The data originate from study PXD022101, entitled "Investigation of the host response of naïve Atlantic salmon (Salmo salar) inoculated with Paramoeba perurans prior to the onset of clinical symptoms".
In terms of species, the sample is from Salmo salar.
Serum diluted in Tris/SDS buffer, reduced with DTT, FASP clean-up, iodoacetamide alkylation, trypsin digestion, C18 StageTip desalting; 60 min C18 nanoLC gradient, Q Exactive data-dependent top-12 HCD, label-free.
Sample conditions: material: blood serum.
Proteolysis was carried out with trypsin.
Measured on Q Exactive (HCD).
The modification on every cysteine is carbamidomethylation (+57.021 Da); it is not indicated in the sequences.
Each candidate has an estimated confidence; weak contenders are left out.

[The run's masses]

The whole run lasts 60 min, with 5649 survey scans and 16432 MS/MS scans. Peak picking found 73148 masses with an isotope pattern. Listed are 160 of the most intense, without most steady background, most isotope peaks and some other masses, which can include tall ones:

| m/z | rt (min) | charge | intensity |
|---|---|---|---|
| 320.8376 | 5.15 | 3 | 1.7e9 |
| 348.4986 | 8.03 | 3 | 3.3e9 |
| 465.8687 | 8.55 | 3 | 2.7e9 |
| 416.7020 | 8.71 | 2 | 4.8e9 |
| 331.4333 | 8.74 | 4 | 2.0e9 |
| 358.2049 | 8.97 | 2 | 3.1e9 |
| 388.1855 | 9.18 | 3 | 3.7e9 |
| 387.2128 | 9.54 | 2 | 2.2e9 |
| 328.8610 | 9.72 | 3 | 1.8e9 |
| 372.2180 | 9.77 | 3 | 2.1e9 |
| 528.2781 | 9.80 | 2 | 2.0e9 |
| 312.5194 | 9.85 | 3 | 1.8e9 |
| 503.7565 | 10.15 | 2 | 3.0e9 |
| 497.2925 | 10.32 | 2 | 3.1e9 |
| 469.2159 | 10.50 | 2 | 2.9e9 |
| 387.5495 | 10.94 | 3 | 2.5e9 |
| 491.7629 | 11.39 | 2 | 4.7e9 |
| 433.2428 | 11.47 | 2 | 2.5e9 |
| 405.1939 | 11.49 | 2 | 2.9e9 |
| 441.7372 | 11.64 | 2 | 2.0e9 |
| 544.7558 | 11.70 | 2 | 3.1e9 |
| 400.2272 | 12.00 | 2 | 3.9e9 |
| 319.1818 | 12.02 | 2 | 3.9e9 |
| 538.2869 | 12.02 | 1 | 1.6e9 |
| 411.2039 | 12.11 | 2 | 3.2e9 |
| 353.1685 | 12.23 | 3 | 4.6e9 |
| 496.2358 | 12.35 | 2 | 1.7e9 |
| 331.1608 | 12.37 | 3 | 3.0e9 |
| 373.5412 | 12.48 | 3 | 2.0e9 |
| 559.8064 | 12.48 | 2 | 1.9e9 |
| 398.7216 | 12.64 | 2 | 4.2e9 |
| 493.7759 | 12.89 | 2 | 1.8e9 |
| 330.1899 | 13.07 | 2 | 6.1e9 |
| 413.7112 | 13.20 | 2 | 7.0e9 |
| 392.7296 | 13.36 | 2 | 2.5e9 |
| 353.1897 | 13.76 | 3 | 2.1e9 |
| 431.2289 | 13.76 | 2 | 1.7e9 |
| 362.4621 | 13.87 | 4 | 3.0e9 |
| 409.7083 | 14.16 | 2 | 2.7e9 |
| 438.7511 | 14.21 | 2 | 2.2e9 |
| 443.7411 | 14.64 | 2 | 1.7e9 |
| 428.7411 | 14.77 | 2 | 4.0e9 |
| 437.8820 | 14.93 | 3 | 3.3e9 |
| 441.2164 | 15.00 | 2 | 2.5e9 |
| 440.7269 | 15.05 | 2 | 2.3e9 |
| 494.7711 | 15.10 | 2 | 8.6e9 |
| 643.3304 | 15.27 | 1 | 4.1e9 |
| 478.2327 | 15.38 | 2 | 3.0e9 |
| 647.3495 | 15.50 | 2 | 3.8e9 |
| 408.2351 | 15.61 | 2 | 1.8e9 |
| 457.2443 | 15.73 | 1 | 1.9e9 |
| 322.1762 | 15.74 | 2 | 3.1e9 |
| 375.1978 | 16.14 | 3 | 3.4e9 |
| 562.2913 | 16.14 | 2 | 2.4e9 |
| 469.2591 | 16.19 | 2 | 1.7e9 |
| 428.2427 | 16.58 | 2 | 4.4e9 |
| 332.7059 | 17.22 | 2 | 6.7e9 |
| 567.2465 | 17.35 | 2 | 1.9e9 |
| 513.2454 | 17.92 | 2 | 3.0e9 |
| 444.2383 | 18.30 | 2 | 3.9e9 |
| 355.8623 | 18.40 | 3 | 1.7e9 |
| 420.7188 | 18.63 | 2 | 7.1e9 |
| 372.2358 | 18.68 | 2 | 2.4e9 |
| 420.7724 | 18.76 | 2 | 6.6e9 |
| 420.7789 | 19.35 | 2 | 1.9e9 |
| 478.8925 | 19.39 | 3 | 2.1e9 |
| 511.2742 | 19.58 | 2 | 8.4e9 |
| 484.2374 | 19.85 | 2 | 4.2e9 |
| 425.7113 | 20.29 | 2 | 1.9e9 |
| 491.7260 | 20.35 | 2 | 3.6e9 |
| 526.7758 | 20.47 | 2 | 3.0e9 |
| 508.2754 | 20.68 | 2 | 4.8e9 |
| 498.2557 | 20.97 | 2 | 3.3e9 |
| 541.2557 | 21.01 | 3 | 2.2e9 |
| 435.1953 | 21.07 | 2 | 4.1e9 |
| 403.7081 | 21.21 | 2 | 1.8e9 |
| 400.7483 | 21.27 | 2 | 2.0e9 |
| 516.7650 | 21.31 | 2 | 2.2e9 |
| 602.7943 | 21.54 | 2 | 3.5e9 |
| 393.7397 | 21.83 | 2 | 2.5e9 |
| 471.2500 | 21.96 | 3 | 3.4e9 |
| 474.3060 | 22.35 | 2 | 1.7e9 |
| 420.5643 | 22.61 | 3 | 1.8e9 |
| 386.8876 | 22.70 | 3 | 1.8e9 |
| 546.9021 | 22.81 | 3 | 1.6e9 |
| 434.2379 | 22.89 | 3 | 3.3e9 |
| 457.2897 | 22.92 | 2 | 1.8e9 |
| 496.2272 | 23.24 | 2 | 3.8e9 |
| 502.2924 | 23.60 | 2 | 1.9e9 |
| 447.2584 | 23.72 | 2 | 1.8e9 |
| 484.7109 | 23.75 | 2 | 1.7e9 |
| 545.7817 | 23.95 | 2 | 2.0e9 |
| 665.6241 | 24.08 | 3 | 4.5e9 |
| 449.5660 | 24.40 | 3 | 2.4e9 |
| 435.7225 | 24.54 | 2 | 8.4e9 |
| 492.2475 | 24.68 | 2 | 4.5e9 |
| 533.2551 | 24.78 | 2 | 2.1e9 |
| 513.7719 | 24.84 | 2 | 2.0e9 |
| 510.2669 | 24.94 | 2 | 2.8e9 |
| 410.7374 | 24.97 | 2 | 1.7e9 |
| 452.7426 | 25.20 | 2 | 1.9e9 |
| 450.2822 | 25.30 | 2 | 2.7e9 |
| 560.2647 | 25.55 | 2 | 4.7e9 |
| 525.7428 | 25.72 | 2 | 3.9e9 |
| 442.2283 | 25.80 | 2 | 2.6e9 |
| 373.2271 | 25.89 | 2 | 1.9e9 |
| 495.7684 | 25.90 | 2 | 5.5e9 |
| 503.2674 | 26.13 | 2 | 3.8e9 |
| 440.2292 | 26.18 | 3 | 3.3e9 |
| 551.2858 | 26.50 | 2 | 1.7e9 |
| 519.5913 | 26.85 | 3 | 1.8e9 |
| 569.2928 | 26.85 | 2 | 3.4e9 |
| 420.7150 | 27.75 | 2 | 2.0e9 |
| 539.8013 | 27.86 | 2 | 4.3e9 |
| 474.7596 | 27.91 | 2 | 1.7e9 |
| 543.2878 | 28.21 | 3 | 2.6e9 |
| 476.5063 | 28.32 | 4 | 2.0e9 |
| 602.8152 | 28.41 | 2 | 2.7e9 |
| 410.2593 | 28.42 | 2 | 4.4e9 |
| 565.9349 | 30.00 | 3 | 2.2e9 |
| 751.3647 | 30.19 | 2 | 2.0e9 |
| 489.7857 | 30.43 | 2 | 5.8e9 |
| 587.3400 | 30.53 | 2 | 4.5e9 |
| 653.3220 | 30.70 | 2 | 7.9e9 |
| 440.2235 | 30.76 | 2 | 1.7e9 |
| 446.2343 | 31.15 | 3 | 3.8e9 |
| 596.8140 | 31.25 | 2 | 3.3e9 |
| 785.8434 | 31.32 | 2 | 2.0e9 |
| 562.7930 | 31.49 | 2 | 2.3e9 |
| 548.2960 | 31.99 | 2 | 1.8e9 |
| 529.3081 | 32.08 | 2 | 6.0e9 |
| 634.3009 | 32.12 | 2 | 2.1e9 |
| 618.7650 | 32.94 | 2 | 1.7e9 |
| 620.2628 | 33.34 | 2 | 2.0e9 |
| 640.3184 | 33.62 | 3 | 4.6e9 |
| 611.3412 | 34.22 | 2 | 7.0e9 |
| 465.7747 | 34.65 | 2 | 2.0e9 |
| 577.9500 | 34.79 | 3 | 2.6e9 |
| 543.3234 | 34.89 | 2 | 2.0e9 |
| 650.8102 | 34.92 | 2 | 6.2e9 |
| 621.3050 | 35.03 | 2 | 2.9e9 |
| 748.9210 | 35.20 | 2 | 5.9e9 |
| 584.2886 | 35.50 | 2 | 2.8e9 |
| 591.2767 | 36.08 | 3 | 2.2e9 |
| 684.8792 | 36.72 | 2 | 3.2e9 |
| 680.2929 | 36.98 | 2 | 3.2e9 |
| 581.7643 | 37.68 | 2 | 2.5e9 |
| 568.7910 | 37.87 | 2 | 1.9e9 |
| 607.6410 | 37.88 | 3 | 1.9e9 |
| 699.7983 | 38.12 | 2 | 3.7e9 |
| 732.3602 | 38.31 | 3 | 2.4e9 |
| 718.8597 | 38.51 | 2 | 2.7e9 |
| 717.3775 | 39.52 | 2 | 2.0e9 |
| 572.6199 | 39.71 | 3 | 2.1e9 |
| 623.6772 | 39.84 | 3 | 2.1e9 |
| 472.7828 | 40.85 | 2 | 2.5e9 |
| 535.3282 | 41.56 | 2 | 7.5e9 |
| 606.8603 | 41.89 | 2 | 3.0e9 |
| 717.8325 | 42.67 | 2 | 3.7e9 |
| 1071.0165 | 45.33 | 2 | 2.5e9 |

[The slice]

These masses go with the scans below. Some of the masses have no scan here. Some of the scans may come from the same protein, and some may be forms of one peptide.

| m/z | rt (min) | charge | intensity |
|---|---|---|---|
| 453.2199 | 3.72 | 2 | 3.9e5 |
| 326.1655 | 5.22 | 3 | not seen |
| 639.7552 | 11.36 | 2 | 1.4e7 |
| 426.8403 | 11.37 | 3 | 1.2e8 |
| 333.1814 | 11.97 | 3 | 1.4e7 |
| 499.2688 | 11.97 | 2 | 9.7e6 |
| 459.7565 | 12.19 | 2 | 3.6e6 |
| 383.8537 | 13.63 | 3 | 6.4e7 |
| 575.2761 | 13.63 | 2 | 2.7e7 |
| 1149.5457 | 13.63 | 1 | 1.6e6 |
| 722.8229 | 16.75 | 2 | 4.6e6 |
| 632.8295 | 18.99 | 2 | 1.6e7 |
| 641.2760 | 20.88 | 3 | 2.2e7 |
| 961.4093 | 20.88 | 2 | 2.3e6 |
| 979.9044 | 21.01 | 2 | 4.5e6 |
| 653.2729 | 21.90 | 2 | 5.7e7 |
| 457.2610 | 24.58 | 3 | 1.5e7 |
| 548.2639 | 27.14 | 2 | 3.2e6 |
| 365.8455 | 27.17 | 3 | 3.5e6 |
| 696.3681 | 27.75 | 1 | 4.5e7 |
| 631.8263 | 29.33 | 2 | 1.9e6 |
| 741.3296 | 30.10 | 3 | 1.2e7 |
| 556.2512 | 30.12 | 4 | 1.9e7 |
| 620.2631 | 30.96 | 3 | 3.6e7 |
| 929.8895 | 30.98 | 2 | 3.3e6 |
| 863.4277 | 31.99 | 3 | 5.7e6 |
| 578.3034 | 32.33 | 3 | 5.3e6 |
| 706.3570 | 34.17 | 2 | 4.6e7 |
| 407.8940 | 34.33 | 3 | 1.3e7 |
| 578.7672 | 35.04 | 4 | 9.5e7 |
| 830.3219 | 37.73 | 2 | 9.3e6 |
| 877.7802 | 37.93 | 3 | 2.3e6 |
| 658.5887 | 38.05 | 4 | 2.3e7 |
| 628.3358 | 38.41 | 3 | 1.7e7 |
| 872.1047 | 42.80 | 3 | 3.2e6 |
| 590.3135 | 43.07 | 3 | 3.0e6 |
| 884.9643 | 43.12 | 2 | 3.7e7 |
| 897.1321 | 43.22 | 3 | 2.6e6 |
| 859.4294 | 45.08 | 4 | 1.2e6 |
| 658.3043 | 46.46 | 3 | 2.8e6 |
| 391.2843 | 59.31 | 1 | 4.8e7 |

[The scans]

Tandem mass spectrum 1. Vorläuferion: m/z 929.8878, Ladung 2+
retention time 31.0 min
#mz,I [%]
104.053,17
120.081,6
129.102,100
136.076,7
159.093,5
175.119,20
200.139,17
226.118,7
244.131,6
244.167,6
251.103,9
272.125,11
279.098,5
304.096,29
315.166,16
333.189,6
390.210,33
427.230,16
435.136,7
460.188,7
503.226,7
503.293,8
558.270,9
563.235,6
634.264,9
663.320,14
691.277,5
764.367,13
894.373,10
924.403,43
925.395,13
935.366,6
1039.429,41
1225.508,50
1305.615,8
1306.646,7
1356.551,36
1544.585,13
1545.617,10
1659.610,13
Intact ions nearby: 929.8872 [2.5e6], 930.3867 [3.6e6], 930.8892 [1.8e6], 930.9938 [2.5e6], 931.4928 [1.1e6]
Suggested sequence: AKDGMMWDCTCIGSAR [99%]
Ion assignments: 104.05 immonium M, 159.09 immonium W, 175.12 y1, 200.14 b2, 244.13 KD internal, 304.10 DGM internal, 315.17 b3, 333.19 y3, 390.21 y4, 435.14 DGMM internal, 503.23 b5, 503.29 y5, 634.26 b6, 663.32 y6, 764.37 y7, 894.37 y15^2, 924.40 y8, 935.37 b8, 1039.43 y9, 1225.51 y10, 1356.55 y11, 1544.59 y13, 1659.61 y14

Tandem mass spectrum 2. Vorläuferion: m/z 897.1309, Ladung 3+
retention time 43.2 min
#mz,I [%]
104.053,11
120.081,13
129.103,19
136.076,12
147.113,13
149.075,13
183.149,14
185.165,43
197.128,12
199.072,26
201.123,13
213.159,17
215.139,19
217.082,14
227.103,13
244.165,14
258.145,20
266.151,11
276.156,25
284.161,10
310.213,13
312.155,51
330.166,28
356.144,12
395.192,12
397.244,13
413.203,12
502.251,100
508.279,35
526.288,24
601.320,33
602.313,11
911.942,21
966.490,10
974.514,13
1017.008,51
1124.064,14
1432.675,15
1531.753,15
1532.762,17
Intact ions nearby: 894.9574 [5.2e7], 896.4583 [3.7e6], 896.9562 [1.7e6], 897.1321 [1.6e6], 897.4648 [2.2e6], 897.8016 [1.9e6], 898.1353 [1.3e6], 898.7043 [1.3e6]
Suggested sequence: ESLLTLPLPNRPGGYDHLDVPEEK [90%]
Ion assignments: 129.10 y1-H2O, 136.08 immonium Y, 147.11 y1, 197.13 VP internal, 199.07 b2-H2O, 201.12 SL internal, 215.14 LT internal, 217.08 b2, 227.10 PE internal, 258.15 y2-H2O, 276.16 y2, 312.16 b3-H2O, 330.17 b3, 356.14 PEE internal, 502.25 y4, 526.29 b5-H2O, 601.32 y5, 911.94 y16^2, 966.49 y8, 1017.01 y18^2

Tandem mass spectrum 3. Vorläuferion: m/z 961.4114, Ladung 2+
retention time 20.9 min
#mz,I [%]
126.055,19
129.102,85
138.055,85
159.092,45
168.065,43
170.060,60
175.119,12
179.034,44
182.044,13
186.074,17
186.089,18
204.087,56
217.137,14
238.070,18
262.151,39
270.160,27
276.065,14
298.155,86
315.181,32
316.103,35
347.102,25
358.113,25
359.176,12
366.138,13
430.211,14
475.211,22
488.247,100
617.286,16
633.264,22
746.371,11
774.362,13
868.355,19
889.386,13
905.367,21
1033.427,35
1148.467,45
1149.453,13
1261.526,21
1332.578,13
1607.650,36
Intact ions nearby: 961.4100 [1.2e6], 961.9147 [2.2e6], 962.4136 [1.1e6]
Suggested sequence: WKCDAIDQCQEPESR [99%]
Ion assignments: 159.09 immonium W, 175.12 y1, 262.15 y2, 276.07 CD internal, 298.16 b2-NH3, 315.18 b2, 347.10 CDA internal, 475.21 b3, 488.25 y4, 617.29 y5, 774.36 b6, 868.36 y14^2, 889.39 b7, 905.37 y7, 1033.43 y8, 1148.47 y9, 1261.53 y10, 1332.58 y11, 1607.65 y13

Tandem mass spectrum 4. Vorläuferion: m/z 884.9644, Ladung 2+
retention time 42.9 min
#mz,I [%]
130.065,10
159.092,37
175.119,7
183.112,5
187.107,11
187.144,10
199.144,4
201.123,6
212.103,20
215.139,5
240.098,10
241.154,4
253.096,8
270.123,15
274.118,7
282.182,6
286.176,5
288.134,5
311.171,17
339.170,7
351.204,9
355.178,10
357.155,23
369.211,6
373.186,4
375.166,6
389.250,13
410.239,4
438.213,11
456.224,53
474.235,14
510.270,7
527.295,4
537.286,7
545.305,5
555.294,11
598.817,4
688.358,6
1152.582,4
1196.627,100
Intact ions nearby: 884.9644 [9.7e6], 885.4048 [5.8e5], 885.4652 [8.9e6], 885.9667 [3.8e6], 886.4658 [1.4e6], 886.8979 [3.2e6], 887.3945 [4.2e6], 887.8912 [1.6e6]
Suggested sequence: VSWTVPNVPTPSDITR [90%]
Ion assignments: 159.09 immonium W, 175.12 y1, 183.11 TV-H2O internal, 187.11 b2, 187.14 IT-CO internal, 201.12 TV internal, 212.10 PN internal, 215.14 IT internal, 270.12 WT-H2O internal, 274.12 SW internal, 288.13 WT internal, 311.17 VPN internal, 355.18 b3-H2O, 357.16 SWT-H2O internal, 373.19 b3, 375.17 SWT internal, 389.25 y3, 410.24 VPNV internal, 456.22 b4-H2O, 474.24 b4, 555.29 b5-H2O, 598.82 y11^2, 688.36 y6, 1196.63 y11

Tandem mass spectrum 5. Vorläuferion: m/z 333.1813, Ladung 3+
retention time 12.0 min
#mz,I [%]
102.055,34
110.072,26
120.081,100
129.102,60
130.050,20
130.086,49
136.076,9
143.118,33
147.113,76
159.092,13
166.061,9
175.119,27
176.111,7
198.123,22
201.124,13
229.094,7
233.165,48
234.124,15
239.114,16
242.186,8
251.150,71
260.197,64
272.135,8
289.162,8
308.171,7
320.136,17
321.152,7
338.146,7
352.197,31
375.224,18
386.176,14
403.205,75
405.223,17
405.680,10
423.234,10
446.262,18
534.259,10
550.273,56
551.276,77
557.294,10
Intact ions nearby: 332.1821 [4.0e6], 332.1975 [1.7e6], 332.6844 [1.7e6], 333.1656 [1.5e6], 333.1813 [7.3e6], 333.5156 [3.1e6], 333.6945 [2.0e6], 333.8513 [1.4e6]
Suggested sequence: LHTAEADLK [99%]
Ion assignments: 102.06 immonium E, 110.07 immonium H, 129.10 y1-H2O, 130.09 y1-NH3, 147.11 y1, 242.19 y2-H2O, 251.15 b2, 260.20 y2, 352.20 b3, 375.22 y3, 405.22 b4-H2O, 423.23 b4, 446.26 y4, 557.29 y5-H2O

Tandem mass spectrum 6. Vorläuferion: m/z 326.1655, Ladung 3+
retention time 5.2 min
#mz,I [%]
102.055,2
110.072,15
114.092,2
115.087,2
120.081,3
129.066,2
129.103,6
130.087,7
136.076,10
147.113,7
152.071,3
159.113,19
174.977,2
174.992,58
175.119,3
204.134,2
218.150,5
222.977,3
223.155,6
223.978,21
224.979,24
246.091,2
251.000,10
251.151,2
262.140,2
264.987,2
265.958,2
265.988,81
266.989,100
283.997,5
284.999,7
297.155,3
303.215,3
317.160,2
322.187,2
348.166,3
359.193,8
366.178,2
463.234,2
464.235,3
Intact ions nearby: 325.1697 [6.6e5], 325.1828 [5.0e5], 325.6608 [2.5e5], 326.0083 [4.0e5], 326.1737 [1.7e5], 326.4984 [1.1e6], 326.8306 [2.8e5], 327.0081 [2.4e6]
Suggested sequence: unidentified

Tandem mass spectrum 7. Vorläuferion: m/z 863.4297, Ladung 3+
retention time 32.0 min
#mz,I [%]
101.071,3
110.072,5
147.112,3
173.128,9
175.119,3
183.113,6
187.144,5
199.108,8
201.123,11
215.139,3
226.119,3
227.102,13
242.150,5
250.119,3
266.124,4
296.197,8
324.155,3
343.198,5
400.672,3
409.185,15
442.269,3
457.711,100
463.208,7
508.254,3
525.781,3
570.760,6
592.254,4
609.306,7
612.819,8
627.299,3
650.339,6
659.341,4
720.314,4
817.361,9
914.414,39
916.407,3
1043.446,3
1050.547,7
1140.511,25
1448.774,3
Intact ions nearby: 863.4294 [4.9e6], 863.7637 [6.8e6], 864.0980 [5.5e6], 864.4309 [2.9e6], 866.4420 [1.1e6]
Suggested sequence: VTIQTELHQPSTLPEPPQEGACR [99%]
Ion assignments: 101.07 immonium Q, 110.07 immonium H, 173.13 a2, 175.12 y1, 183.11 b2-H2O, 187.14 TI-CO internal, 199.11 PE-CO internal, 201.12 b2, 215.14 TI internal, 226.12 QP internal, 227.10 PE internal, 242.15 IQ internal, 266.12 HQ internal, 296.20 b3-H2O, 324.16 PEP internal, 343.20 TIQ internal, 400.67 y7-NH3^2, 409.19 y7^2, 442.27 b4, 457.71 y8^2, 463.21 y4, 508.25 ELHQ internal, 525.78 b9^2, 570.76 y10^2, 592.25 y5, 609.31 b11-NH3^2, 627.30 y11^2, 659.34 b12-H2O^2, 720.31 y6, 817.36 y7, 914.41 y8, 1043.45 y9, 1050.55 b9, 1140.51 y10, 1448.77 b13

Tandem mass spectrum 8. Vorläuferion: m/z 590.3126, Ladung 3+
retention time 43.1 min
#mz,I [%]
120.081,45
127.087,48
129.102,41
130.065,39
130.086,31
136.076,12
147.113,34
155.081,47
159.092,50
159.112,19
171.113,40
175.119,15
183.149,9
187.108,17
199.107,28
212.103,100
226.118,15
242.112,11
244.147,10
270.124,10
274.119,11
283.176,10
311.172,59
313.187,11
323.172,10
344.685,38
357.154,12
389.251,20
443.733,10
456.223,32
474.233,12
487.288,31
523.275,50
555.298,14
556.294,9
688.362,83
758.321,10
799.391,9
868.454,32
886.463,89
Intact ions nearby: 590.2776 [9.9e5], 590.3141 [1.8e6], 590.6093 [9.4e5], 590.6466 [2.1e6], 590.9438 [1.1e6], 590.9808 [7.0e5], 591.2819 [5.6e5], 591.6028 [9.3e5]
Same neutral mass as scan 4, at another charge and at about the same time. Recurring here: scan 4's b2, b4, y1, y3 and y6.
Suggested sequence: VSWTVPNVPTPSDITR [90%]
Ion assignments: 159.09 immonium W, 159.11 a2, 175.12 y1, 187.11 b2, 311.17 VPN internal, 344.69 y6^2, 389.25 y3, 443.73 y8^2, 456.22 b4-H2O, 474.23 b4, 555.30 b5-H2O, 688.36 y6, 868.45 y8-H2O, 886.46 y8

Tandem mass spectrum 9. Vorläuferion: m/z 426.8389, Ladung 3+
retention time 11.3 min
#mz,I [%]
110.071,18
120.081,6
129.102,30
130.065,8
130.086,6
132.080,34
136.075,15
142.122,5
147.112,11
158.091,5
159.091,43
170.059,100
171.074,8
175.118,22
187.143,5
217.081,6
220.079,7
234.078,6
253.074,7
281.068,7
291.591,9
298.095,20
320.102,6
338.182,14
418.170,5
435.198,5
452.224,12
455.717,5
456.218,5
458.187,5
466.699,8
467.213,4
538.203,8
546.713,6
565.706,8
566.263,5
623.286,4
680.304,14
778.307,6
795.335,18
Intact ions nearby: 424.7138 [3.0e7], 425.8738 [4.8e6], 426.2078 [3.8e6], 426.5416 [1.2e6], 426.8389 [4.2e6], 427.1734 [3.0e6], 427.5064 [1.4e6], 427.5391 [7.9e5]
Suggested sequence: WCHDGGNNYR [99%]
Ion assignments: 110.07 immonium H, 136.08 immonium Y, 158.09 y1-NH3, 159.09 immonium W, 175.12 y1, 338.18 y2, 435.20 y3-NH3, 452.22 y3, 458.19 y8-NH3^2, 466.70 y8^2, 538.20 y9-NH3^2, 546.71 y9^2, 566.26 y4, 623.29 y5, 680.30 y6, 778.31 y7-NH3, 795.34 y7

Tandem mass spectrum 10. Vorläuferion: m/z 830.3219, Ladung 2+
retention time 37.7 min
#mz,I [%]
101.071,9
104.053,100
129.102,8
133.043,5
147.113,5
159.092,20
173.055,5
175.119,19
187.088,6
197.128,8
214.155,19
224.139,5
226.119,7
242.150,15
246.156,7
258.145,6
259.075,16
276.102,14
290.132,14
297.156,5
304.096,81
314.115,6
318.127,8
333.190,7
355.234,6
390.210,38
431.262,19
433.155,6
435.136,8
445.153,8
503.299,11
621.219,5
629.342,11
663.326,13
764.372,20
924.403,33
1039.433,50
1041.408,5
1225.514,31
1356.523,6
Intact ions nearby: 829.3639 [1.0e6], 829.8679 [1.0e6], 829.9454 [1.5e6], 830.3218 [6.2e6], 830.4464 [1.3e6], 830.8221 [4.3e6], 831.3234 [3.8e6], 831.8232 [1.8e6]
Against scan 1, this peptide measures about 199.13 Da lighter. Shared peaks include that scan's y3, y4, y5, y6, y7, y8, y9 and y10. Moved by the same mass: scan 1's b5 to 304.10 (b3 here), b6 to 435.14 (b4 here).
Suggested sequence: DGMMWDCTCIGSAR [99%]
Ion assignments: 104.05 immonium M, 133.04 immonium C(cam), 159.09 immonium W, 173.06 b2, 175.12 y1, 246.16 y2, 258.15 IGS internal, 276.10 a3, 290.13 MW-CO internal, 304.10 b3, 318.13 MW internal, 333.19 y3, 390.21 y4, 433.16 MWD internal, 435.14 b4, 503.30 y5, 621.22 b5, 663.33 y6, 764.37 y7, 924.40 y8, 1039.43 y9, 1225.51 y10

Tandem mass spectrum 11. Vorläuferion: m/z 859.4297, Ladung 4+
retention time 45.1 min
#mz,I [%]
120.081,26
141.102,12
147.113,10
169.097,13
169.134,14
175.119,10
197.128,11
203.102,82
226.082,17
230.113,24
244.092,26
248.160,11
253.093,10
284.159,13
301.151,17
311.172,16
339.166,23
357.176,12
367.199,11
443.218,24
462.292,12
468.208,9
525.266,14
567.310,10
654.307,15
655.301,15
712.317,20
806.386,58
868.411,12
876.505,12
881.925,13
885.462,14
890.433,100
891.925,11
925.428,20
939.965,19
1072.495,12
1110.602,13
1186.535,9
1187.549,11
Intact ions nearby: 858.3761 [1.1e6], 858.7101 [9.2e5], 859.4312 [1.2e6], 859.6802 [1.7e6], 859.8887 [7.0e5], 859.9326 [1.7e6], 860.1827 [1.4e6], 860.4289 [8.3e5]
Suggested sequence: ENLESVPVSTTVTQAVPAPTNLNFGGVGPDHMR [90%]
Ion assignments: 120.08 immonium F, 141.10 PA-CO internal, 169.10 PA internal, 169.13 VP-CO internal, 175.12 y1, 197.13 VP internal, 203.10 TT internal, 226.08 b2-H2O, 230.11 TQ internal, 244.09 b2, 253.09 DH internal, 284.16 SVP internal, 301.15 TQA internal, 311.17 GVGP internal, 339.17 b3-H2O, 357.18 b3, 367.20 PAPT internal, 443.22 y3, 468.21 b4-H2O, 654.31 b6-H2O, 655.30 y5, 712.32 y6, 806.39 y15^2, 868.41 y8, 881.93 y17-NH3^2, 890.43 y17^2, 925.43 y9, 939.97 y18^2, 1072.50 y10, 1186.54 y11, 1187.55 y11 13C

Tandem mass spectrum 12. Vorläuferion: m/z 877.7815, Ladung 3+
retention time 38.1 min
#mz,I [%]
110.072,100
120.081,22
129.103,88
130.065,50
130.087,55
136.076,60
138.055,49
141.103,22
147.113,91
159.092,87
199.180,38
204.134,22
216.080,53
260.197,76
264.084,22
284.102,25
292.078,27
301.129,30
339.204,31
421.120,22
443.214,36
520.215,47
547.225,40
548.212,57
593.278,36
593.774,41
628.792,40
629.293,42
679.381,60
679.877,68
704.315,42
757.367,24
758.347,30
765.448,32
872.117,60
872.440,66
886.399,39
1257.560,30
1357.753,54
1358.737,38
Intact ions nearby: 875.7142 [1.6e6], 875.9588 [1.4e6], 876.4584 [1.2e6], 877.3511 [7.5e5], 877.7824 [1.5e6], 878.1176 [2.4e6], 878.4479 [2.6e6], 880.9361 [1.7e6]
Suggested sequence: QPDSHPIQWNAPASSHITQYILK [60%]
Ion assignments: 110.07 immonium H, 129.10 y1-H2O, 130.09 y1-NH3, 136.08 immonium Y, 147.11 y1, 159.09 immonium W, 260.20 y2, 301.13 WN internal, 339.20 PIQ internal, 443.21 b8-H2O^2, 547.23 b5-H2O, 548.21 b5-NH3, 593.28 b10-H2O^2, 593.77 b10-NH3^2, 628.79 b11-H2O^2, 629.29 b11-NH3^2, 679.38 y12^2, 679.88 y12^2 13C, 757.37 b7-H2O, 758.35 b7-NH3, 765.45 y6, 872.12 prec-NH3^3, 886.40 b8-NH3, 1257.56 b11-NH3, 1357.75 y12

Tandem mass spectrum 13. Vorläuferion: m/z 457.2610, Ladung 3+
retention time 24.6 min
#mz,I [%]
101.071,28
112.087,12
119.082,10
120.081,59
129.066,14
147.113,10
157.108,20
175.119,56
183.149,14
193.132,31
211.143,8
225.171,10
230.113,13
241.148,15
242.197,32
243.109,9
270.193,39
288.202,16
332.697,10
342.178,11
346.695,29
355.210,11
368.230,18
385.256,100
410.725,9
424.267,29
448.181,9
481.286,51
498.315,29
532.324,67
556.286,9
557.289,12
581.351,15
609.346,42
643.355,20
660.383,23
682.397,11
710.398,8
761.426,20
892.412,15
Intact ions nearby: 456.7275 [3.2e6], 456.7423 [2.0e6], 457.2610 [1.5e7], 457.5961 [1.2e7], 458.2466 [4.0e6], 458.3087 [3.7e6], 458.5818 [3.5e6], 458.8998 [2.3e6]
Suggested sequence: RIPGGQTQFPLR [99%]
Ion assignments: 101.07 immonium Q, 112.09 immonium R-NH3, 120.08 immonium F, 157.11 y1-H2O, 175.12 y1, 183.15 IP-CO internal, 193.13 y3^2, 211.14 IP internal, 230.11 QT internal, 241.15 b5^2, 242.20 a2, 243.11 GGQ internal, 270.19 b2, 288.20 y2, 346.70 b7-H2O^2, 368.23 y3-NH3, 385.26 y3, 410.73 b8-H2O^2, 424.27 b4, 481.29 b5, 532.32 y4, 581.35 a6, 609.35 b6, 643.36 y5-NH3, 660.38 y5, 682.40 a7, 710.40 b7, 761.43 y6

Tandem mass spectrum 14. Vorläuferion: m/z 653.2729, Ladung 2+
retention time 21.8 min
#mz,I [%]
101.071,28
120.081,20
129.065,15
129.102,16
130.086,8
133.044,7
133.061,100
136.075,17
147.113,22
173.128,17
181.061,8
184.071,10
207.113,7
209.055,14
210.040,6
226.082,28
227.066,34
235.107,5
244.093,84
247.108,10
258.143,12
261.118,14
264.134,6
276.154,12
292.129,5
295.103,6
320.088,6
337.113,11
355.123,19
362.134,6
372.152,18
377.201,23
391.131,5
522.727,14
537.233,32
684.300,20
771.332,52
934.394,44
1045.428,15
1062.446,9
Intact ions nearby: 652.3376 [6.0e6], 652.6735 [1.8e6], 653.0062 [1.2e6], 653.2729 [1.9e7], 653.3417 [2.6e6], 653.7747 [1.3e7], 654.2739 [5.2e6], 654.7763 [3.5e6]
Suggested sequence: DQQYSFCTEK [99%]
Ion assignments: 101.07 immonium Q, 120.08 immonium F, 129.10 y1-H2O, 130.09 y1-NH3, 133.04 immonium C(cam), 136.08 immonium Y, 147.11 y1, 207.11 SF-CO internal, 226.08 b2-H2O, 227.07 b2-NH3, 235.11 SF internal, 244.09 b2, 258.14 y2-H2O, 264.13 QY-CO internal, 276.15 y2, 292.13 QY internal, 355.12 b3-NH3, 372.15 b3, 377.20 y3, 522.73 y8-H2O^2, 537.23 y4, 684.30 y5, 771.33 y6, 934.39 y7, 1045.43 y8-NH3, 1062.45 y8

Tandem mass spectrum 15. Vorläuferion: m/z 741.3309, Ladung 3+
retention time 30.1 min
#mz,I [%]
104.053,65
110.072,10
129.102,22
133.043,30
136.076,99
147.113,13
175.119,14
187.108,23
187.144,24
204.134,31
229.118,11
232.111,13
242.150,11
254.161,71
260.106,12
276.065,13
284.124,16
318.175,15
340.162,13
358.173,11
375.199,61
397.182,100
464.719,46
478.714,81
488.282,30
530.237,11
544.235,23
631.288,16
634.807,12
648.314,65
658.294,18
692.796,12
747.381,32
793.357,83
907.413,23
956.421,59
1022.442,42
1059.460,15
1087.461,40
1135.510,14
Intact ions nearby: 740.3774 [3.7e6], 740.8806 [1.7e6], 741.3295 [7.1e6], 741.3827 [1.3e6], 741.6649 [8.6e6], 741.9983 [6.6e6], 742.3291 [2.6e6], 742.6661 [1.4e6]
Suggested sequence: RPHETGDYMLDCVCLGNGK [99%]
Ion assignments: 104.05 immonium M, 110.07 immonium H, 129.10 y1-H2O, 133.04 immonium C(cam), 136.08 immonium Y, 147.11 y1, 187.11 y2-NH3, 204.13 y2, 229.12 LD internal, 232.11 CV-CO internal, 254.16 b2, 260.11 CV internal, 276.07 DC internal, 318.18 y3, 358.17 y4-NH3, 375.20 y4, 397.18 b7^2, 478.71 b8^2, 488.28 y5, 544.24 b9^2, 631.29 y6-NH3, 648.31 y6, 658.29 b11^2, 747.38 y7, 793.36 b7, 907.41 y8, 956.42 b8, 1022.44 y9, 1087.46 b9

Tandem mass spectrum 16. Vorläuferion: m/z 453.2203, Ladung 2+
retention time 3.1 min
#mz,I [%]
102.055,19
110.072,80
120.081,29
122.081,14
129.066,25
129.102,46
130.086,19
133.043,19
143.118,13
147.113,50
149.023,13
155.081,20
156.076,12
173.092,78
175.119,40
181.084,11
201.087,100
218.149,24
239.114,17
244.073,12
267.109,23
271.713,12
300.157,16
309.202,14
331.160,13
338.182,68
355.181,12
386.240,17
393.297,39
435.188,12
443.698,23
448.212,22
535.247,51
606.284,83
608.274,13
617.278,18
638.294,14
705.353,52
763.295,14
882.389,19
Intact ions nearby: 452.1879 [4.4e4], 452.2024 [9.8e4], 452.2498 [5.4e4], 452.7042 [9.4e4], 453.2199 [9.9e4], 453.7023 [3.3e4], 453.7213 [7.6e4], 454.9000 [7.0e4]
Suggested sequence: AEVASGSER [99%]
Ion assignments: 102.06 immonium E, 173.09 a2, 175.12 y1, 201.09 b2, 300.16 b3, 448.21 y4, 535.25 y5, 606.28 y6, 705.35 y7

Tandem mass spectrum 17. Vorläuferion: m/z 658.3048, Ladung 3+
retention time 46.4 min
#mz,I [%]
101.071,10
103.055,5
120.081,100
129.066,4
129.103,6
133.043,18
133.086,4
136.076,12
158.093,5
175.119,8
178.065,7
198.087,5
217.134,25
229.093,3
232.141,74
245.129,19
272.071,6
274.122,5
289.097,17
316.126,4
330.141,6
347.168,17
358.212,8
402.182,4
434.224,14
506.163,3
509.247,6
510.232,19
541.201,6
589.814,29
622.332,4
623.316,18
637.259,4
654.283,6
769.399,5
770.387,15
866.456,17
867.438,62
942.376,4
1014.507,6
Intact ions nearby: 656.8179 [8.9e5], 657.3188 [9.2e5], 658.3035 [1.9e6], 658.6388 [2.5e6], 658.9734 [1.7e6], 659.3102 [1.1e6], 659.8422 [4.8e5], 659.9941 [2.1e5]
Suggested sequence: GGNSNGALCQFPFLYN(+0.98)GR [99%]
Ion assignments: 101.07 immonium Q, 120.08 immonium F, 129.07 GA internal, 133.04 immonium C(cam), 136.08 immonium Y, 158.09 y1-NH3, 175.12 y1, 217.13 FP-CO internal, 229.09 b3, 232.14 y2, 245.13 FP internal, 274.12 LC internal, 289.10 CQ internal, 316.13 b4, 330.14 y3-NH3, 347.17 y3, 358.21 PFL internal, 402.18 LCQ internal, 434.22 y7^2, 510.23 y4, 541.20 b7-NH3, 623.32 y5, 654.28 b8-NH3, 770.39 y6, 867.44 y7, 942.38 b10-NH3, 1014.51 y8

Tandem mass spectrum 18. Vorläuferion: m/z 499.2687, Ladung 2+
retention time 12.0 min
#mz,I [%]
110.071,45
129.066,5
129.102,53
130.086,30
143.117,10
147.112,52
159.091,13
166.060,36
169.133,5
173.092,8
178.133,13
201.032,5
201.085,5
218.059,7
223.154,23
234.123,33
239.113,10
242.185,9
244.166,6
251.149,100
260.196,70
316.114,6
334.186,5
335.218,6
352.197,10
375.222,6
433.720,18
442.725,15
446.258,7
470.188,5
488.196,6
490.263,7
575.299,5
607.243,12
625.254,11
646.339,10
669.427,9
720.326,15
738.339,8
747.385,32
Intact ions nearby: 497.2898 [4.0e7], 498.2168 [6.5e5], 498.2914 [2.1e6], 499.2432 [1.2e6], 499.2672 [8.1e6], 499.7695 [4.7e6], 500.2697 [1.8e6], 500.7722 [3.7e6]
Same neutral mass as scan 5, in a different charge state and at about the same time. Recurring here: that scan's b2, b3, y1, y2, y3 and y4.
Suggested sequence: LHTAEADLK [99%]
Ion assignments: 110.07 immonium H, 129.10 y1-H2O, 130.09 y1-NH3, 147.11 y1, 173.09 TA internal, 201.09 AE internal, 223.15 a2, 239.11 HT internal, 242.19 y2-H2O, 251.15 b2, 260.20 y2, 316.11 EAD internal, 334.19 b3-H2O, 352.20 b3, 375.22 y3, 433.72 y8-H2O^2, 442.73 y8^2, 446.26 y4, 490.26 prec-H2O^2, 575.30 y5, 646.34 y6, 720.33 b7-H2O, 738.34 b7, 747.39 y7

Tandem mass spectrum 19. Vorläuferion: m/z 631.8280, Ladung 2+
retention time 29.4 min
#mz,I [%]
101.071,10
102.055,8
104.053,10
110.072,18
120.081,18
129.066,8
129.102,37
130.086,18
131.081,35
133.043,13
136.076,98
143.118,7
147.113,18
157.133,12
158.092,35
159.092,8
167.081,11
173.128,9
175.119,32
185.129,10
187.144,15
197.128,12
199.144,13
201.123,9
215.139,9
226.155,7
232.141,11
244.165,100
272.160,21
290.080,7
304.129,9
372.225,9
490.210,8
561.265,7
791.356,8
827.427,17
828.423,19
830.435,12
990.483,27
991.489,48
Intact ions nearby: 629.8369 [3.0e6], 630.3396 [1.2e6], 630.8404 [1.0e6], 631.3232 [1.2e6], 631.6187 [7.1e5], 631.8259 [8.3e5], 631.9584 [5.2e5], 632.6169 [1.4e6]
Suggested sequence: no reliable match

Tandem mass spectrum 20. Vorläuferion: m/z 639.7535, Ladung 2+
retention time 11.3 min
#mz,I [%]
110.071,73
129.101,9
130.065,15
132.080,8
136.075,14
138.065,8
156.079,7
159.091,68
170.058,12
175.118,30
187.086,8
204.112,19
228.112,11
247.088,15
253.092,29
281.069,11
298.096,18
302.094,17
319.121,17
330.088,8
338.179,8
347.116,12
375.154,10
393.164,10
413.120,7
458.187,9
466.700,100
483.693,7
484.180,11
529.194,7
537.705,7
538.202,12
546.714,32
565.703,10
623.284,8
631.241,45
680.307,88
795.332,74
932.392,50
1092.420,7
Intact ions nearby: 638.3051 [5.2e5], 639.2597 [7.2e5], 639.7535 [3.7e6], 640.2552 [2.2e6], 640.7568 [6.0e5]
The same neutral mass as scan 9, at another charge and at about the same time. The peaks in common include scan 9's y1, y2, y5, y6, y7, y8^2 and y9^2.
Suggested sequence: WCHDGGNNYR [99%]
Ion assignments: 110.07 immonium H, 136.08 immonium Y, 159.09 immonium W, 175.12 y1, 253.09 HD internal, 298.10 CH internal, 319.12 a2, 338.18 y2, 347.12 b2, 413.12 CHD internal, 458.19 y8-NH3^2, 466.70 y8^2, 537.71 y9-H2O^2, 538.20 y9-NH3^2, 546.71 y9^2, 623.28 y5, 631.24 prec-NH3^2, 680.31 y6, 795.33 y7, 932.39 y8, 1092.42 y9

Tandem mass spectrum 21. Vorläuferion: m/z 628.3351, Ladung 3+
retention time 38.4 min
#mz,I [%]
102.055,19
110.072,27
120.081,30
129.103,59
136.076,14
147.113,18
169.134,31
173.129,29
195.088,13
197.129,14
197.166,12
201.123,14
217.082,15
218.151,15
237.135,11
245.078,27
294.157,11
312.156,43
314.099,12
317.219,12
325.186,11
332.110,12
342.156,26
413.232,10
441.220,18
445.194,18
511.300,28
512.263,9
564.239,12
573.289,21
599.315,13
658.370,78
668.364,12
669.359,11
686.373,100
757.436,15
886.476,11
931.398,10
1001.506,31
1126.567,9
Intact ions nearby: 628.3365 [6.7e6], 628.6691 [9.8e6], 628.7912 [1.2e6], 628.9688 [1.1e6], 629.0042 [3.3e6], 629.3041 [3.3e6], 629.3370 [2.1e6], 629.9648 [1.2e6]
Suggested sequence: KIDSELPVDEVFGHVAK [99%]
Ion assignments: 102.06 immonium E, 110.07 immonium H, 120.08 immonium F, 129.10 y1-H2O, 147.11 y1, 169.13 PV-CO internal, 195.09 GH internal, 197.13 PV internal, 201.12 y2-NH3, 217.08 SE internal, 218.15 y2, 237.14 HV internal, 245.08 DE internal, 294.16 GHV internal, 312.16 PVD internal, 314.10 DSE-H2O internal, 317.22 y3, 332.11 DSE internal, 342.16 FGH internal, 445.19 IDSE internal, 511.30 y5, 573.29 b5, 599.32 y11^2, 658.37 y6, 668.36 b6-H2O, 686.37 b6, 757.44 y7, 886.48 y8, 1001.51 y9, 1126.57 b10

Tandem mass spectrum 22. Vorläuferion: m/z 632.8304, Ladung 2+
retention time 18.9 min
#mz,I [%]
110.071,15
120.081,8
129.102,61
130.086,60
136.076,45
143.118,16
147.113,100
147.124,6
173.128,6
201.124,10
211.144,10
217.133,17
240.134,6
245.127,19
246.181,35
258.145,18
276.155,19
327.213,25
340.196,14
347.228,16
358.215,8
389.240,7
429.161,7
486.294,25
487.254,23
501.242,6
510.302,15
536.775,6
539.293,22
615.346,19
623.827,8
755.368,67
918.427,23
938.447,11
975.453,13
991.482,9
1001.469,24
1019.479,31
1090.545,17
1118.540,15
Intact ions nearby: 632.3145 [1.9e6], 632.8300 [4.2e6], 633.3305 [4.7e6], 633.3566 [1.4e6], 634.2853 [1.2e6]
Suggested sequence: GLRPDTDYTVK [99%]
Ion assignments: 129.10 y1-H2O, 130.09 y1-NH3, 136.08 immonium Y, 143.12 a2, 147.11 y1, 173.13 TV-CO internal, 201.12 TV internal, 246.18 y2, 327.21 b3, 347.23 y3, 429.16 PDTD internal, 501.24 b9-H2O^2, 539.29 b5, 623.83 prec-H2O^2, 755.37 b7, 918.43 b8, 938.45 y8, 991.48 a9, 1001.47 b9-H2O, 1019.48 b9, 1090.55 a10, 1118.54 b10

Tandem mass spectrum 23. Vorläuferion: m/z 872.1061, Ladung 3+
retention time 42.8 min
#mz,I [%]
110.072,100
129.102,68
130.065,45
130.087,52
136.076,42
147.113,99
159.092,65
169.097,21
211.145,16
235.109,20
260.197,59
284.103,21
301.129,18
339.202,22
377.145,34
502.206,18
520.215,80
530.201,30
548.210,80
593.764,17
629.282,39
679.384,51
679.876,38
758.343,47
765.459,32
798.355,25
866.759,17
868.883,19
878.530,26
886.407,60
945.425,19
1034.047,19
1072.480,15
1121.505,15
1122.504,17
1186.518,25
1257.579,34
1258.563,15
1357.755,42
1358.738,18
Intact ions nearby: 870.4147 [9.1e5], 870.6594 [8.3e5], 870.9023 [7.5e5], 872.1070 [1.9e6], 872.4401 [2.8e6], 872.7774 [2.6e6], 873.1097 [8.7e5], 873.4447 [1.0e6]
Suggested sequence: (-17.03)-QPDSHPIQWNAPASSHITQYILK [99%]
Ion assignments: 110.07 immonium H, 129.10 y1-H2O, 130.09 y1-NH3, 136.08 immonium Y, 147.11 y1, 159.09 immonium W, 169.10 AP internal, 211.15 PI internal, 260.20 y2, 301.13 WN internal, 339.20 PIQ internal, 520.22 a5, 530.20 b5-H2O, 548.21 b5, 593.76 b10^2, 629.28 b11^2, 679.38 y12^2, 758.34 b7, 765.46 y6, 868.88 b16^2, 878.53 y7, 886.41 b8, 1034.05 y18^2, 1072.48 b9, 1121.51 b20^2, 1186.52 b10, 1257.58 b11, 1357.76 y12

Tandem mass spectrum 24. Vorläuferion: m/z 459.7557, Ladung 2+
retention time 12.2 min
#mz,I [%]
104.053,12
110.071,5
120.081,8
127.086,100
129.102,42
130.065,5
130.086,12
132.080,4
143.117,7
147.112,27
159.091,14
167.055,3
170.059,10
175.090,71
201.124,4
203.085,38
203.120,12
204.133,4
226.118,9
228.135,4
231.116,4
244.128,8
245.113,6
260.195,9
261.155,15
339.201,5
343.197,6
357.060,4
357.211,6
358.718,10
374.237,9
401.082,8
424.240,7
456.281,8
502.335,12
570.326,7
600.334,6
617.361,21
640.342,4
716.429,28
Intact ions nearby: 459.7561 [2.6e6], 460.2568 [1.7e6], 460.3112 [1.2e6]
Suggested sequence: AMVDKLNK [99%]
Ion assignments: 104.05 immonium M, 129.10 y1-H2O, 130.09 y1-NH3, 147.11 y1, 175.09 a2, 203.09 b2, 203.12 MV-CO internal, 228.14 LN internal, 231.12 MV internal, 244.13 y2-NH3, 261.16 y2, 343.20 VDK internal, 357.21 y3-NH3, 358.72 y6^2, 374.24 y3, 424.24 y7^2, 456.28 VDKL internal, 502.34 y4, 600.33 y5-NH3, 617.36 y5, 640.34 b6-H2O, 716.43 y6

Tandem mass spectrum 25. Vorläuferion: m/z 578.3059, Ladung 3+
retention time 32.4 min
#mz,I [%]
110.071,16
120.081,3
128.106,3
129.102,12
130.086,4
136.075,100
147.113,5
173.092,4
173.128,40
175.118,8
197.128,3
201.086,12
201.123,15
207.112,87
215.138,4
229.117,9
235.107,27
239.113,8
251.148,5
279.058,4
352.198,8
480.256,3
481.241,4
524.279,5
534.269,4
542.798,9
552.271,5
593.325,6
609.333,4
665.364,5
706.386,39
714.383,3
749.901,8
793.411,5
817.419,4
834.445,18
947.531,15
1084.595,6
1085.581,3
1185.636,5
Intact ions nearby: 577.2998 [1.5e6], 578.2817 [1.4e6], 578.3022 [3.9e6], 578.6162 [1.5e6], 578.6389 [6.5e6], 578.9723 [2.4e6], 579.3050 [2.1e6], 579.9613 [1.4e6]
Suggested sequence: AYAEITHLQPGTLYR [99%]
Ion assignments: 110.07 immonium H, 136.08 immonium Y, 173.09 AE-CO internal, 175.12 y1, 197.13 IT-H2O internal, 201.09 AE internal, 207.11 a2, 215.14 IT internal, 235.11 b2, 239.11 TH internal, 251.15 HL internal, 352.20 ITH internal, 480.26 THLQ internal, 481.24 EITH internal, 542.80 y9^2, 593.33 y10^2, 609.33 y5, 706.39 y6, 714.38 y12^2, 749.90 y13^2, 817.42 y7-NH3, 834.45 y7, 947.53 y8, 1084.60 y9, 1185.64 y10

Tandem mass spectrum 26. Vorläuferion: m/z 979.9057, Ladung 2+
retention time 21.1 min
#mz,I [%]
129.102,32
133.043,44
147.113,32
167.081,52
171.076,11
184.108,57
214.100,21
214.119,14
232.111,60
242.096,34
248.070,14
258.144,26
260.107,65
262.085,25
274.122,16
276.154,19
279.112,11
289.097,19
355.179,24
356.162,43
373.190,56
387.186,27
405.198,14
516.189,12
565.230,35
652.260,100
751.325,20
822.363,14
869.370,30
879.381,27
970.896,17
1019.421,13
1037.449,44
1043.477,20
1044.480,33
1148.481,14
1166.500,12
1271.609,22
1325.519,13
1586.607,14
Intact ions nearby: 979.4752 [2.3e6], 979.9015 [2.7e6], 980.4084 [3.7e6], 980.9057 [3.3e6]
Suggested sequence: QMLCTCQGTGAVSCEEK [99%]
Ion assignments: 129.10 y1-H2O, 133.04 immonium C(cam), 147.11 y1, 232.11 a2, 242.10 b2-H2O, 248.07 SC internal, 258.14 y2-H2O, 260.11 b2, 262.09 CT internal, 274.12 LC internal, 276.15 y2, 289.10 CQ internal, 355.18 b3-H2O, 356.16 b3-NH3, 373.19 b3, 387.19 y3-H2O, 405.20 y3, 516.19 b4-NH3, 565.23 y4, 652.26 y5, 751.33 y6, 822.36 y7, 879.38 y8, 970.90 prec-H2O^2, 1037.45 y10, 1148.48 y11-NH3, 1586.61 y14

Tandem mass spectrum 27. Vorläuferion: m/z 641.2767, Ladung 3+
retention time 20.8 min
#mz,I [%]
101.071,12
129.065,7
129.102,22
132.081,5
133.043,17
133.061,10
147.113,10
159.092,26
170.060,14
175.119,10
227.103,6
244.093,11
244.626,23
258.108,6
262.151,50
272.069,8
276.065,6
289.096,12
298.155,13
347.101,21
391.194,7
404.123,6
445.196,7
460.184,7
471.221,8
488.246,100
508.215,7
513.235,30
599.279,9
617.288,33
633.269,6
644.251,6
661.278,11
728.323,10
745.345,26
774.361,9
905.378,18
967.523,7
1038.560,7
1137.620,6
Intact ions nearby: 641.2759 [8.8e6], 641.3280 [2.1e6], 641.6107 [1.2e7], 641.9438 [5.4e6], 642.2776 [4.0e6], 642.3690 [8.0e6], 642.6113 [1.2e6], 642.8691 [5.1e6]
Same neutral mass as scan 3, in a different charge state and at about the same time. Shared peaks include that scan's b6, y1, y2, y4, y5 and y7.
Suggested sequence: WKCDAIDQCQEPESR [99%]
Ion assignments: 101.07 immonium Q, 133.04 immonium C(cam), 159.09 immonium W, 175.12 y1, 227.10 EP internal, 244.09 DQ internal, 244.63 y4^2, 258.11 QE internal, 262.15 y2, 276.07 CD internal, 289.10 QC internal, 298.16 b2-NH3, 347.10 CDA internal, 391.19 y3, 404.12 DQC internal, 445.20 b7^2, 460.18 CDAI internal, 471.22 y4-NH3, 488.25 y4, 508.22 y8-H2O^2, 599.28 y5-H2O, 617.29 y5, 644.25 b5-NH3, 661.28 b5, 728.32 y6-NH3, 745.35 y6, 774.36 b6, 905.38 y7

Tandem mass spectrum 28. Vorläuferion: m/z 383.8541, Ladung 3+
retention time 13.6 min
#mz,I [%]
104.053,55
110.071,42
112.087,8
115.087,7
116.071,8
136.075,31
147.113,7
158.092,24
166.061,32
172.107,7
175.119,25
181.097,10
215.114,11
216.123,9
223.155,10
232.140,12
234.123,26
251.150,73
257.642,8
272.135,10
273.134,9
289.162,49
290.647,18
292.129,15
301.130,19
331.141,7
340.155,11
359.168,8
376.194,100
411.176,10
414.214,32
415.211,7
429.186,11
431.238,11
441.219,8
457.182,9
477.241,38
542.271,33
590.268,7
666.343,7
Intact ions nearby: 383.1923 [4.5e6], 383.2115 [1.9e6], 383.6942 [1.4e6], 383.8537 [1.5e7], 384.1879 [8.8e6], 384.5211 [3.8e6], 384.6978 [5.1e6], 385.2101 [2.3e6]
Suggested sequence: IHYQMTSGGR [99%]
Ion assignments: 104.05 immonium M, 110.07 immonium H, 112.09 immonium R-NH3, 136.08 immonium Y, 158.09 y1-NH3, 175.12 y1, 215.11 y2-NH3, 223.16 a2, 232.14 y2, 251.15 b2, 272.14 y3-NH3, 273.13 HY-CO internal, 289.16 y3, 292.13 YQ internal, 301.13 HY internal, 359.17 y4-NH3, 376.19 y4, 414.21 b3, 429.19 HYQ internal, 477.24 y5, 542.27 b4, 590.27 y6-H2O

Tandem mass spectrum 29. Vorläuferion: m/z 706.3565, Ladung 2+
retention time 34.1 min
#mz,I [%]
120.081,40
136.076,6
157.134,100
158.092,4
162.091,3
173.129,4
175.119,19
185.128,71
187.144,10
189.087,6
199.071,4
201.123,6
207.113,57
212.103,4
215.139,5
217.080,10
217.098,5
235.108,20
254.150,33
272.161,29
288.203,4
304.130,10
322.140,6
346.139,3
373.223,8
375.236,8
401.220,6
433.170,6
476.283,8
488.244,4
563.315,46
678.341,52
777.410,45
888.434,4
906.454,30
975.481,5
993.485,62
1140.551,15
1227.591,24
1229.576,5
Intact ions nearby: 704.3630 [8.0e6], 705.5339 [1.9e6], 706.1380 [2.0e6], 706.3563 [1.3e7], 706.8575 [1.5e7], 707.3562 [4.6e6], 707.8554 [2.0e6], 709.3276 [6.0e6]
Suggested sequence: ALSFSEVDSTSLR [99%]
Ion assignments: 120.08 immonium F, 157.13 a2, 158.09 y1-NH3, 173.13 LS-CO internal, 175.12 y1, 185.13 b2, 189.09 ST internal, 199.07 SE-H2O internal, 201.12 LS internal, 207.11 SF-CO internal, 217.08 SE internal, 217.10 SF-H2O internal, 235.11 SF internal, 254.15 b3-H2O, 272.16 b3, 288.20 y2, 304.13 SFS-H2O internal, 322.14 SFS internal, 375.24 y3, 401.22 b4-H2O, 476.28 y4, 563.32 y5, 678.34 y6, 777.41 y7, 888.43 y8-H2O, 906.45 y8, 975.48 y9-H2O, 993.49 y9, 1140.55 y10, 1227.59 y11

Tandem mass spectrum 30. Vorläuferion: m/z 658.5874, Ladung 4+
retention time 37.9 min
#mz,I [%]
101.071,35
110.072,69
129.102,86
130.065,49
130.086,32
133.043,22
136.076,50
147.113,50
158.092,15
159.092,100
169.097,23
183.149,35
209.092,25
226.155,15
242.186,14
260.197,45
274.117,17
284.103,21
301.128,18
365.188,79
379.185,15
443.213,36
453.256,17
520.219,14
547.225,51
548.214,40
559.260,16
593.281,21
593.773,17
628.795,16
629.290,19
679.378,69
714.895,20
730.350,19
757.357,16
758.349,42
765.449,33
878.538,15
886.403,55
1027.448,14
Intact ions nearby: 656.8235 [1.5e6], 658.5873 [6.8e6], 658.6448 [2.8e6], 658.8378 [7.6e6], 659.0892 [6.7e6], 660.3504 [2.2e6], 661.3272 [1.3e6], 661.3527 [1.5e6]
Relative to scan 23, this peptide measures about 17.02 Da heavier. Shared peaks include that scan's y1, y2, y6, y7 and y12^2.
Suggested sequence: QPDSHPIQWNAPASSHITQYILK [90%]
Ion assignments: 101.07 a1, 110.07 immonium H, 129.10 y1-H2O, 130.09 y1-NH3, 136.08 immonium Y, 147.11 y1, 159.09 immonium W, 169.10 AP internal, 209.09 b2-NH3, 242.19 y2-H2O, 260.20 y2, 274.12 b5-H2O^2, 301.13 WN internal, 379.19 b7-H2O^2, 443.21 b8-H2O^2, 453.26 y12^3, 547.23 b5-H2O, 548.21 b5-NH3, 593.28 b10-H2O^2, 593.77 b10-NH3^2, 628.80 b11-H2O^2, 629.29 b11-NH3^2, 679.38 y12^2, 714.90 y13^2, 757.36 b7-H2O, 758.35 b7-NH3, 765.45 y6, 878.54 y7, 886.40 b8-NH3

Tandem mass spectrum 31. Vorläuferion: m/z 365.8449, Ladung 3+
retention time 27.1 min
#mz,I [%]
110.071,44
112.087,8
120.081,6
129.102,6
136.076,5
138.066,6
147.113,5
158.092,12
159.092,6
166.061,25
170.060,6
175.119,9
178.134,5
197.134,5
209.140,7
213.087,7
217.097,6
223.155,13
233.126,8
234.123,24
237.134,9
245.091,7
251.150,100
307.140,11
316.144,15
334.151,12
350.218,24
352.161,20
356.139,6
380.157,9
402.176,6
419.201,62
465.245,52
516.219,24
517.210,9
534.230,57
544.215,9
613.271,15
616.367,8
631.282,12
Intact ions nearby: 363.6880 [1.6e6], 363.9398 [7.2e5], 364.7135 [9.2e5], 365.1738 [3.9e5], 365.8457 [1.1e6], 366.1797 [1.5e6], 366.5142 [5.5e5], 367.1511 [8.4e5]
Suggested sequence: HDVLGHMMR [85%]
Ion assignments: 110.07 immonium H, 112.09 immonium R-NH3, 158.09 y1-NH3, 175.12 y1, 233.13 b4^2, 316.14 y5^2, 334.15 b3-H2O, 352.16 b3, 465.25 b4, 631.28 y5

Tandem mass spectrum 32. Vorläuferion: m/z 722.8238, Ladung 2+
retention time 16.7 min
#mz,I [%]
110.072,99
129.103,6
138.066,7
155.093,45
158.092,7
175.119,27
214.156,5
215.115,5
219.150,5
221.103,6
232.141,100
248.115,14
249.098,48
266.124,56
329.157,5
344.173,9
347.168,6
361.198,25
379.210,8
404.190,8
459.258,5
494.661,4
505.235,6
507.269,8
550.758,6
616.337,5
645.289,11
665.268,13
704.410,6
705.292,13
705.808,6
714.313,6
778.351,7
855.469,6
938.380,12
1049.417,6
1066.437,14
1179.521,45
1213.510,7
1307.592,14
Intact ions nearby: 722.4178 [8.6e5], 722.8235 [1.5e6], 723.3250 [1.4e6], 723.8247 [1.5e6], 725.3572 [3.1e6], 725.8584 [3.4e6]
Suggested sequence: HQLQCLCTGN(+0.98)GR [99%]
Ion assignments: 110.07 immonium H, 158.09 y1-NH3, 175.12 y1, 215.12 y2-NH3, 232.14 y2, 248.12 b2-H2O, 249.10 b2-NH3, 266.12 b2, 329.16 y3-H2O, 347.17 y3, 361.20 b3-H2O, 379.21 b3, 404.19 y4, 505.24 y5, 507.27 b4, 645.29 y11-H2O^2, 665.27 y6, 714.31 prec-NH3^2, 778.35 y7, 938.38 y8, 1049.42 y9-NH3, 1066.44 y9, 1179.52 y10, 1213.51 b10, 1307.59 y11

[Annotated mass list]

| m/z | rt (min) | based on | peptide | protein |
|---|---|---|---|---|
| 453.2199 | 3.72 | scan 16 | AEVASGSER | Adenylate kinase isoenzyme 1 (A0ABM3FAL5) |
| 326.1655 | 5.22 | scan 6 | unlabelled | - |
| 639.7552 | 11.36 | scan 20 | WCHDGGNNYR | Fibronectin (A0ABM3D8R4) |
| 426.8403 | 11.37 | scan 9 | WCHDGGNNYR | Fibronectin (A0ABM3D8R4) |
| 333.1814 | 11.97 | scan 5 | LHTAEADLK | Complement C1q-like protein 2 (A0A1S3SEM2) |
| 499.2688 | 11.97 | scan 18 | LHTAEADLK | Complement C1q-like protein 2 (A0A1S3SEM2) |
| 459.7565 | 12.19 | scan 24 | AMVDKLNK | Complement C1q-like protein 2 (A0A1S3SEM2) |
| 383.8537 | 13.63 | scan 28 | IHYQMTSGGR | Fibronectin (A0ABM3D8R4) |
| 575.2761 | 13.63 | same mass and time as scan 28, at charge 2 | IHYQMTSGGR | Fibronectin (A0ABM3D8R4) |
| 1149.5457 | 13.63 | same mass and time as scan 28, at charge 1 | IHYQMTSGGR | Fibronectin (A0ABM3D8R4) |
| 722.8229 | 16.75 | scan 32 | HQLQCLCTGN(+0.98)GR | Fibronectin (A0ABM3D8R4) |
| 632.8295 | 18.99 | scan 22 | GLRPDTDYTVK | Fibronectin (A0ABM3D8R4) |
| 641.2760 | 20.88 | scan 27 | WKCDAIDQCQEPESR | Fibronectin (A0ABM3D8R4) |
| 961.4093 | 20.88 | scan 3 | WKCDAIDQCQEPESR | Fibronectin (A0ABM3D8R4) |
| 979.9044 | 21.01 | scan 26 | QMLCTCQGTGAVSCEEK | a variant or close relative of Fibronectin (A0ABM3D8R4) |
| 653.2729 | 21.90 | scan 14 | DQQYSFCTEK | Fibronectin (A0ABM3D8R4) |
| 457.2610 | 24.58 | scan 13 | RIPGGQTQFPLR | Fibronectin (A0ABM3D8R4) |
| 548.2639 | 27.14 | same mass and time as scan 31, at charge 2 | HDVLGHMMR | a variant or close relative of Fibronectin (A0ABM3D8R4) |
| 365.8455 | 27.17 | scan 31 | HDVLGHMMR | a variant or close relative of Fibronectin (A0ABM3D8R4) |
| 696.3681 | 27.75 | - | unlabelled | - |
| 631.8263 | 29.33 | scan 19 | unlabelled | - |
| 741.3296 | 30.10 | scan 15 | RPHETGDYMLDCVCLGNGK | Fibronectin (A0ABM3D8R4) |
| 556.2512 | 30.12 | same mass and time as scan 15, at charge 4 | RPHETGDYMLDCVCLGNGK | Fibronectin (A0ABM3D8R4) |
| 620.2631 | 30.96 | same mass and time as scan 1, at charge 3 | AKDGMMWDCTCIGSAR | Fibronectin (A0ABM3D8R4) |
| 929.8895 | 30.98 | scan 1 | AKDGMMWDCTCIGSAR | Fibronectin (A0ABM3D8R4) |
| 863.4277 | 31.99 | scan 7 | VTIQTELHQPSTLPEPPQEGACR | a variant or close relative of Fibronectin (A0ABM3D8R4) |
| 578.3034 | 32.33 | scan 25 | AYAEITHLQPGTLYR | Fibronectin (A0ABM3D8R4) |
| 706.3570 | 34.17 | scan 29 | ALSFSEVDSTSLR | Fibronectin (A0ABM3D8R4) |
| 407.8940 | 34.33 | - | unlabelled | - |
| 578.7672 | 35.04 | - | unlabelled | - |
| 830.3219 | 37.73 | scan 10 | DGMMWDCTCIGSAR | Fibronectin (A0ABM3D8R4) |
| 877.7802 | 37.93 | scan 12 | QPDSHPIQWNAPASSHITQYILK (uncertain) | Fibronectin (A0ABM3D8R4), if the peptide is right |
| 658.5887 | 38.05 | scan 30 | QPDSHPIQWNAPASSHITQYILK | Fibronectin (A0ABM3D8R4) |
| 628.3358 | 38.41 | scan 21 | KIDSELPVDEVFGHVAK | Adenylate kinase isoenzyme 1 (A0ABM3FAL5) |
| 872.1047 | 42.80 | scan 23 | (-17.03)-QPDSHPIQWNAPASSHITQYILK | Fibronectin (A0ABM3D8R4) |
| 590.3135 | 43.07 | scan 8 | VSWTVPNVPTPSDITR | Fibronectin (A0ABM3D8R4) |
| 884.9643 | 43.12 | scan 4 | VSWTVPNVPTPSDITR | Fibronectin (A0ABM3D8R4) |
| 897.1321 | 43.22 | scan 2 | ESLLTLPLPNRPGGYDHLDVPEEK | Fibronectin (A0ABM3D8R4) |
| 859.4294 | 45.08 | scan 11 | ENLESVPVSTTVTQAVPAPTNLNFGGVGPDHMR | a variant or close relative of Fibronectin (A0ABM3D8R4) |
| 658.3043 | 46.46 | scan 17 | GGNSNGALCQFPFLYN(+0.98)GR | Fibronectin (A0ABM3D8R4) |
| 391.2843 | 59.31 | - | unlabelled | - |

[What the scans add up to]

- Scans 1, 2, 3, 4, 7, 8, 9, 10, 11, 13, 14, 15, 17, 20, 22, 23, 25, 26, 27, 28, 29, 30, 31 and 32: 20 peptides of Fibronectin (LOC100380696, A0ABM3D8R4) or of its close relatives. Scan 12 may belong here too.
- Scans 5, 18 and 24: 2 peptides of Complement C1q-like protein 2 (LOC106609001, A0A1S3SEM2). These scans cover residues 49-57 and 61-68 of its 211 residues.
- Scans 16 and 21: 2 peptides of Adenylate kinase isoenzyme 1 (LOC100194622, A0ABM3FAL5). These scans cover residues 59-67 and 186-202 of its 208 residues.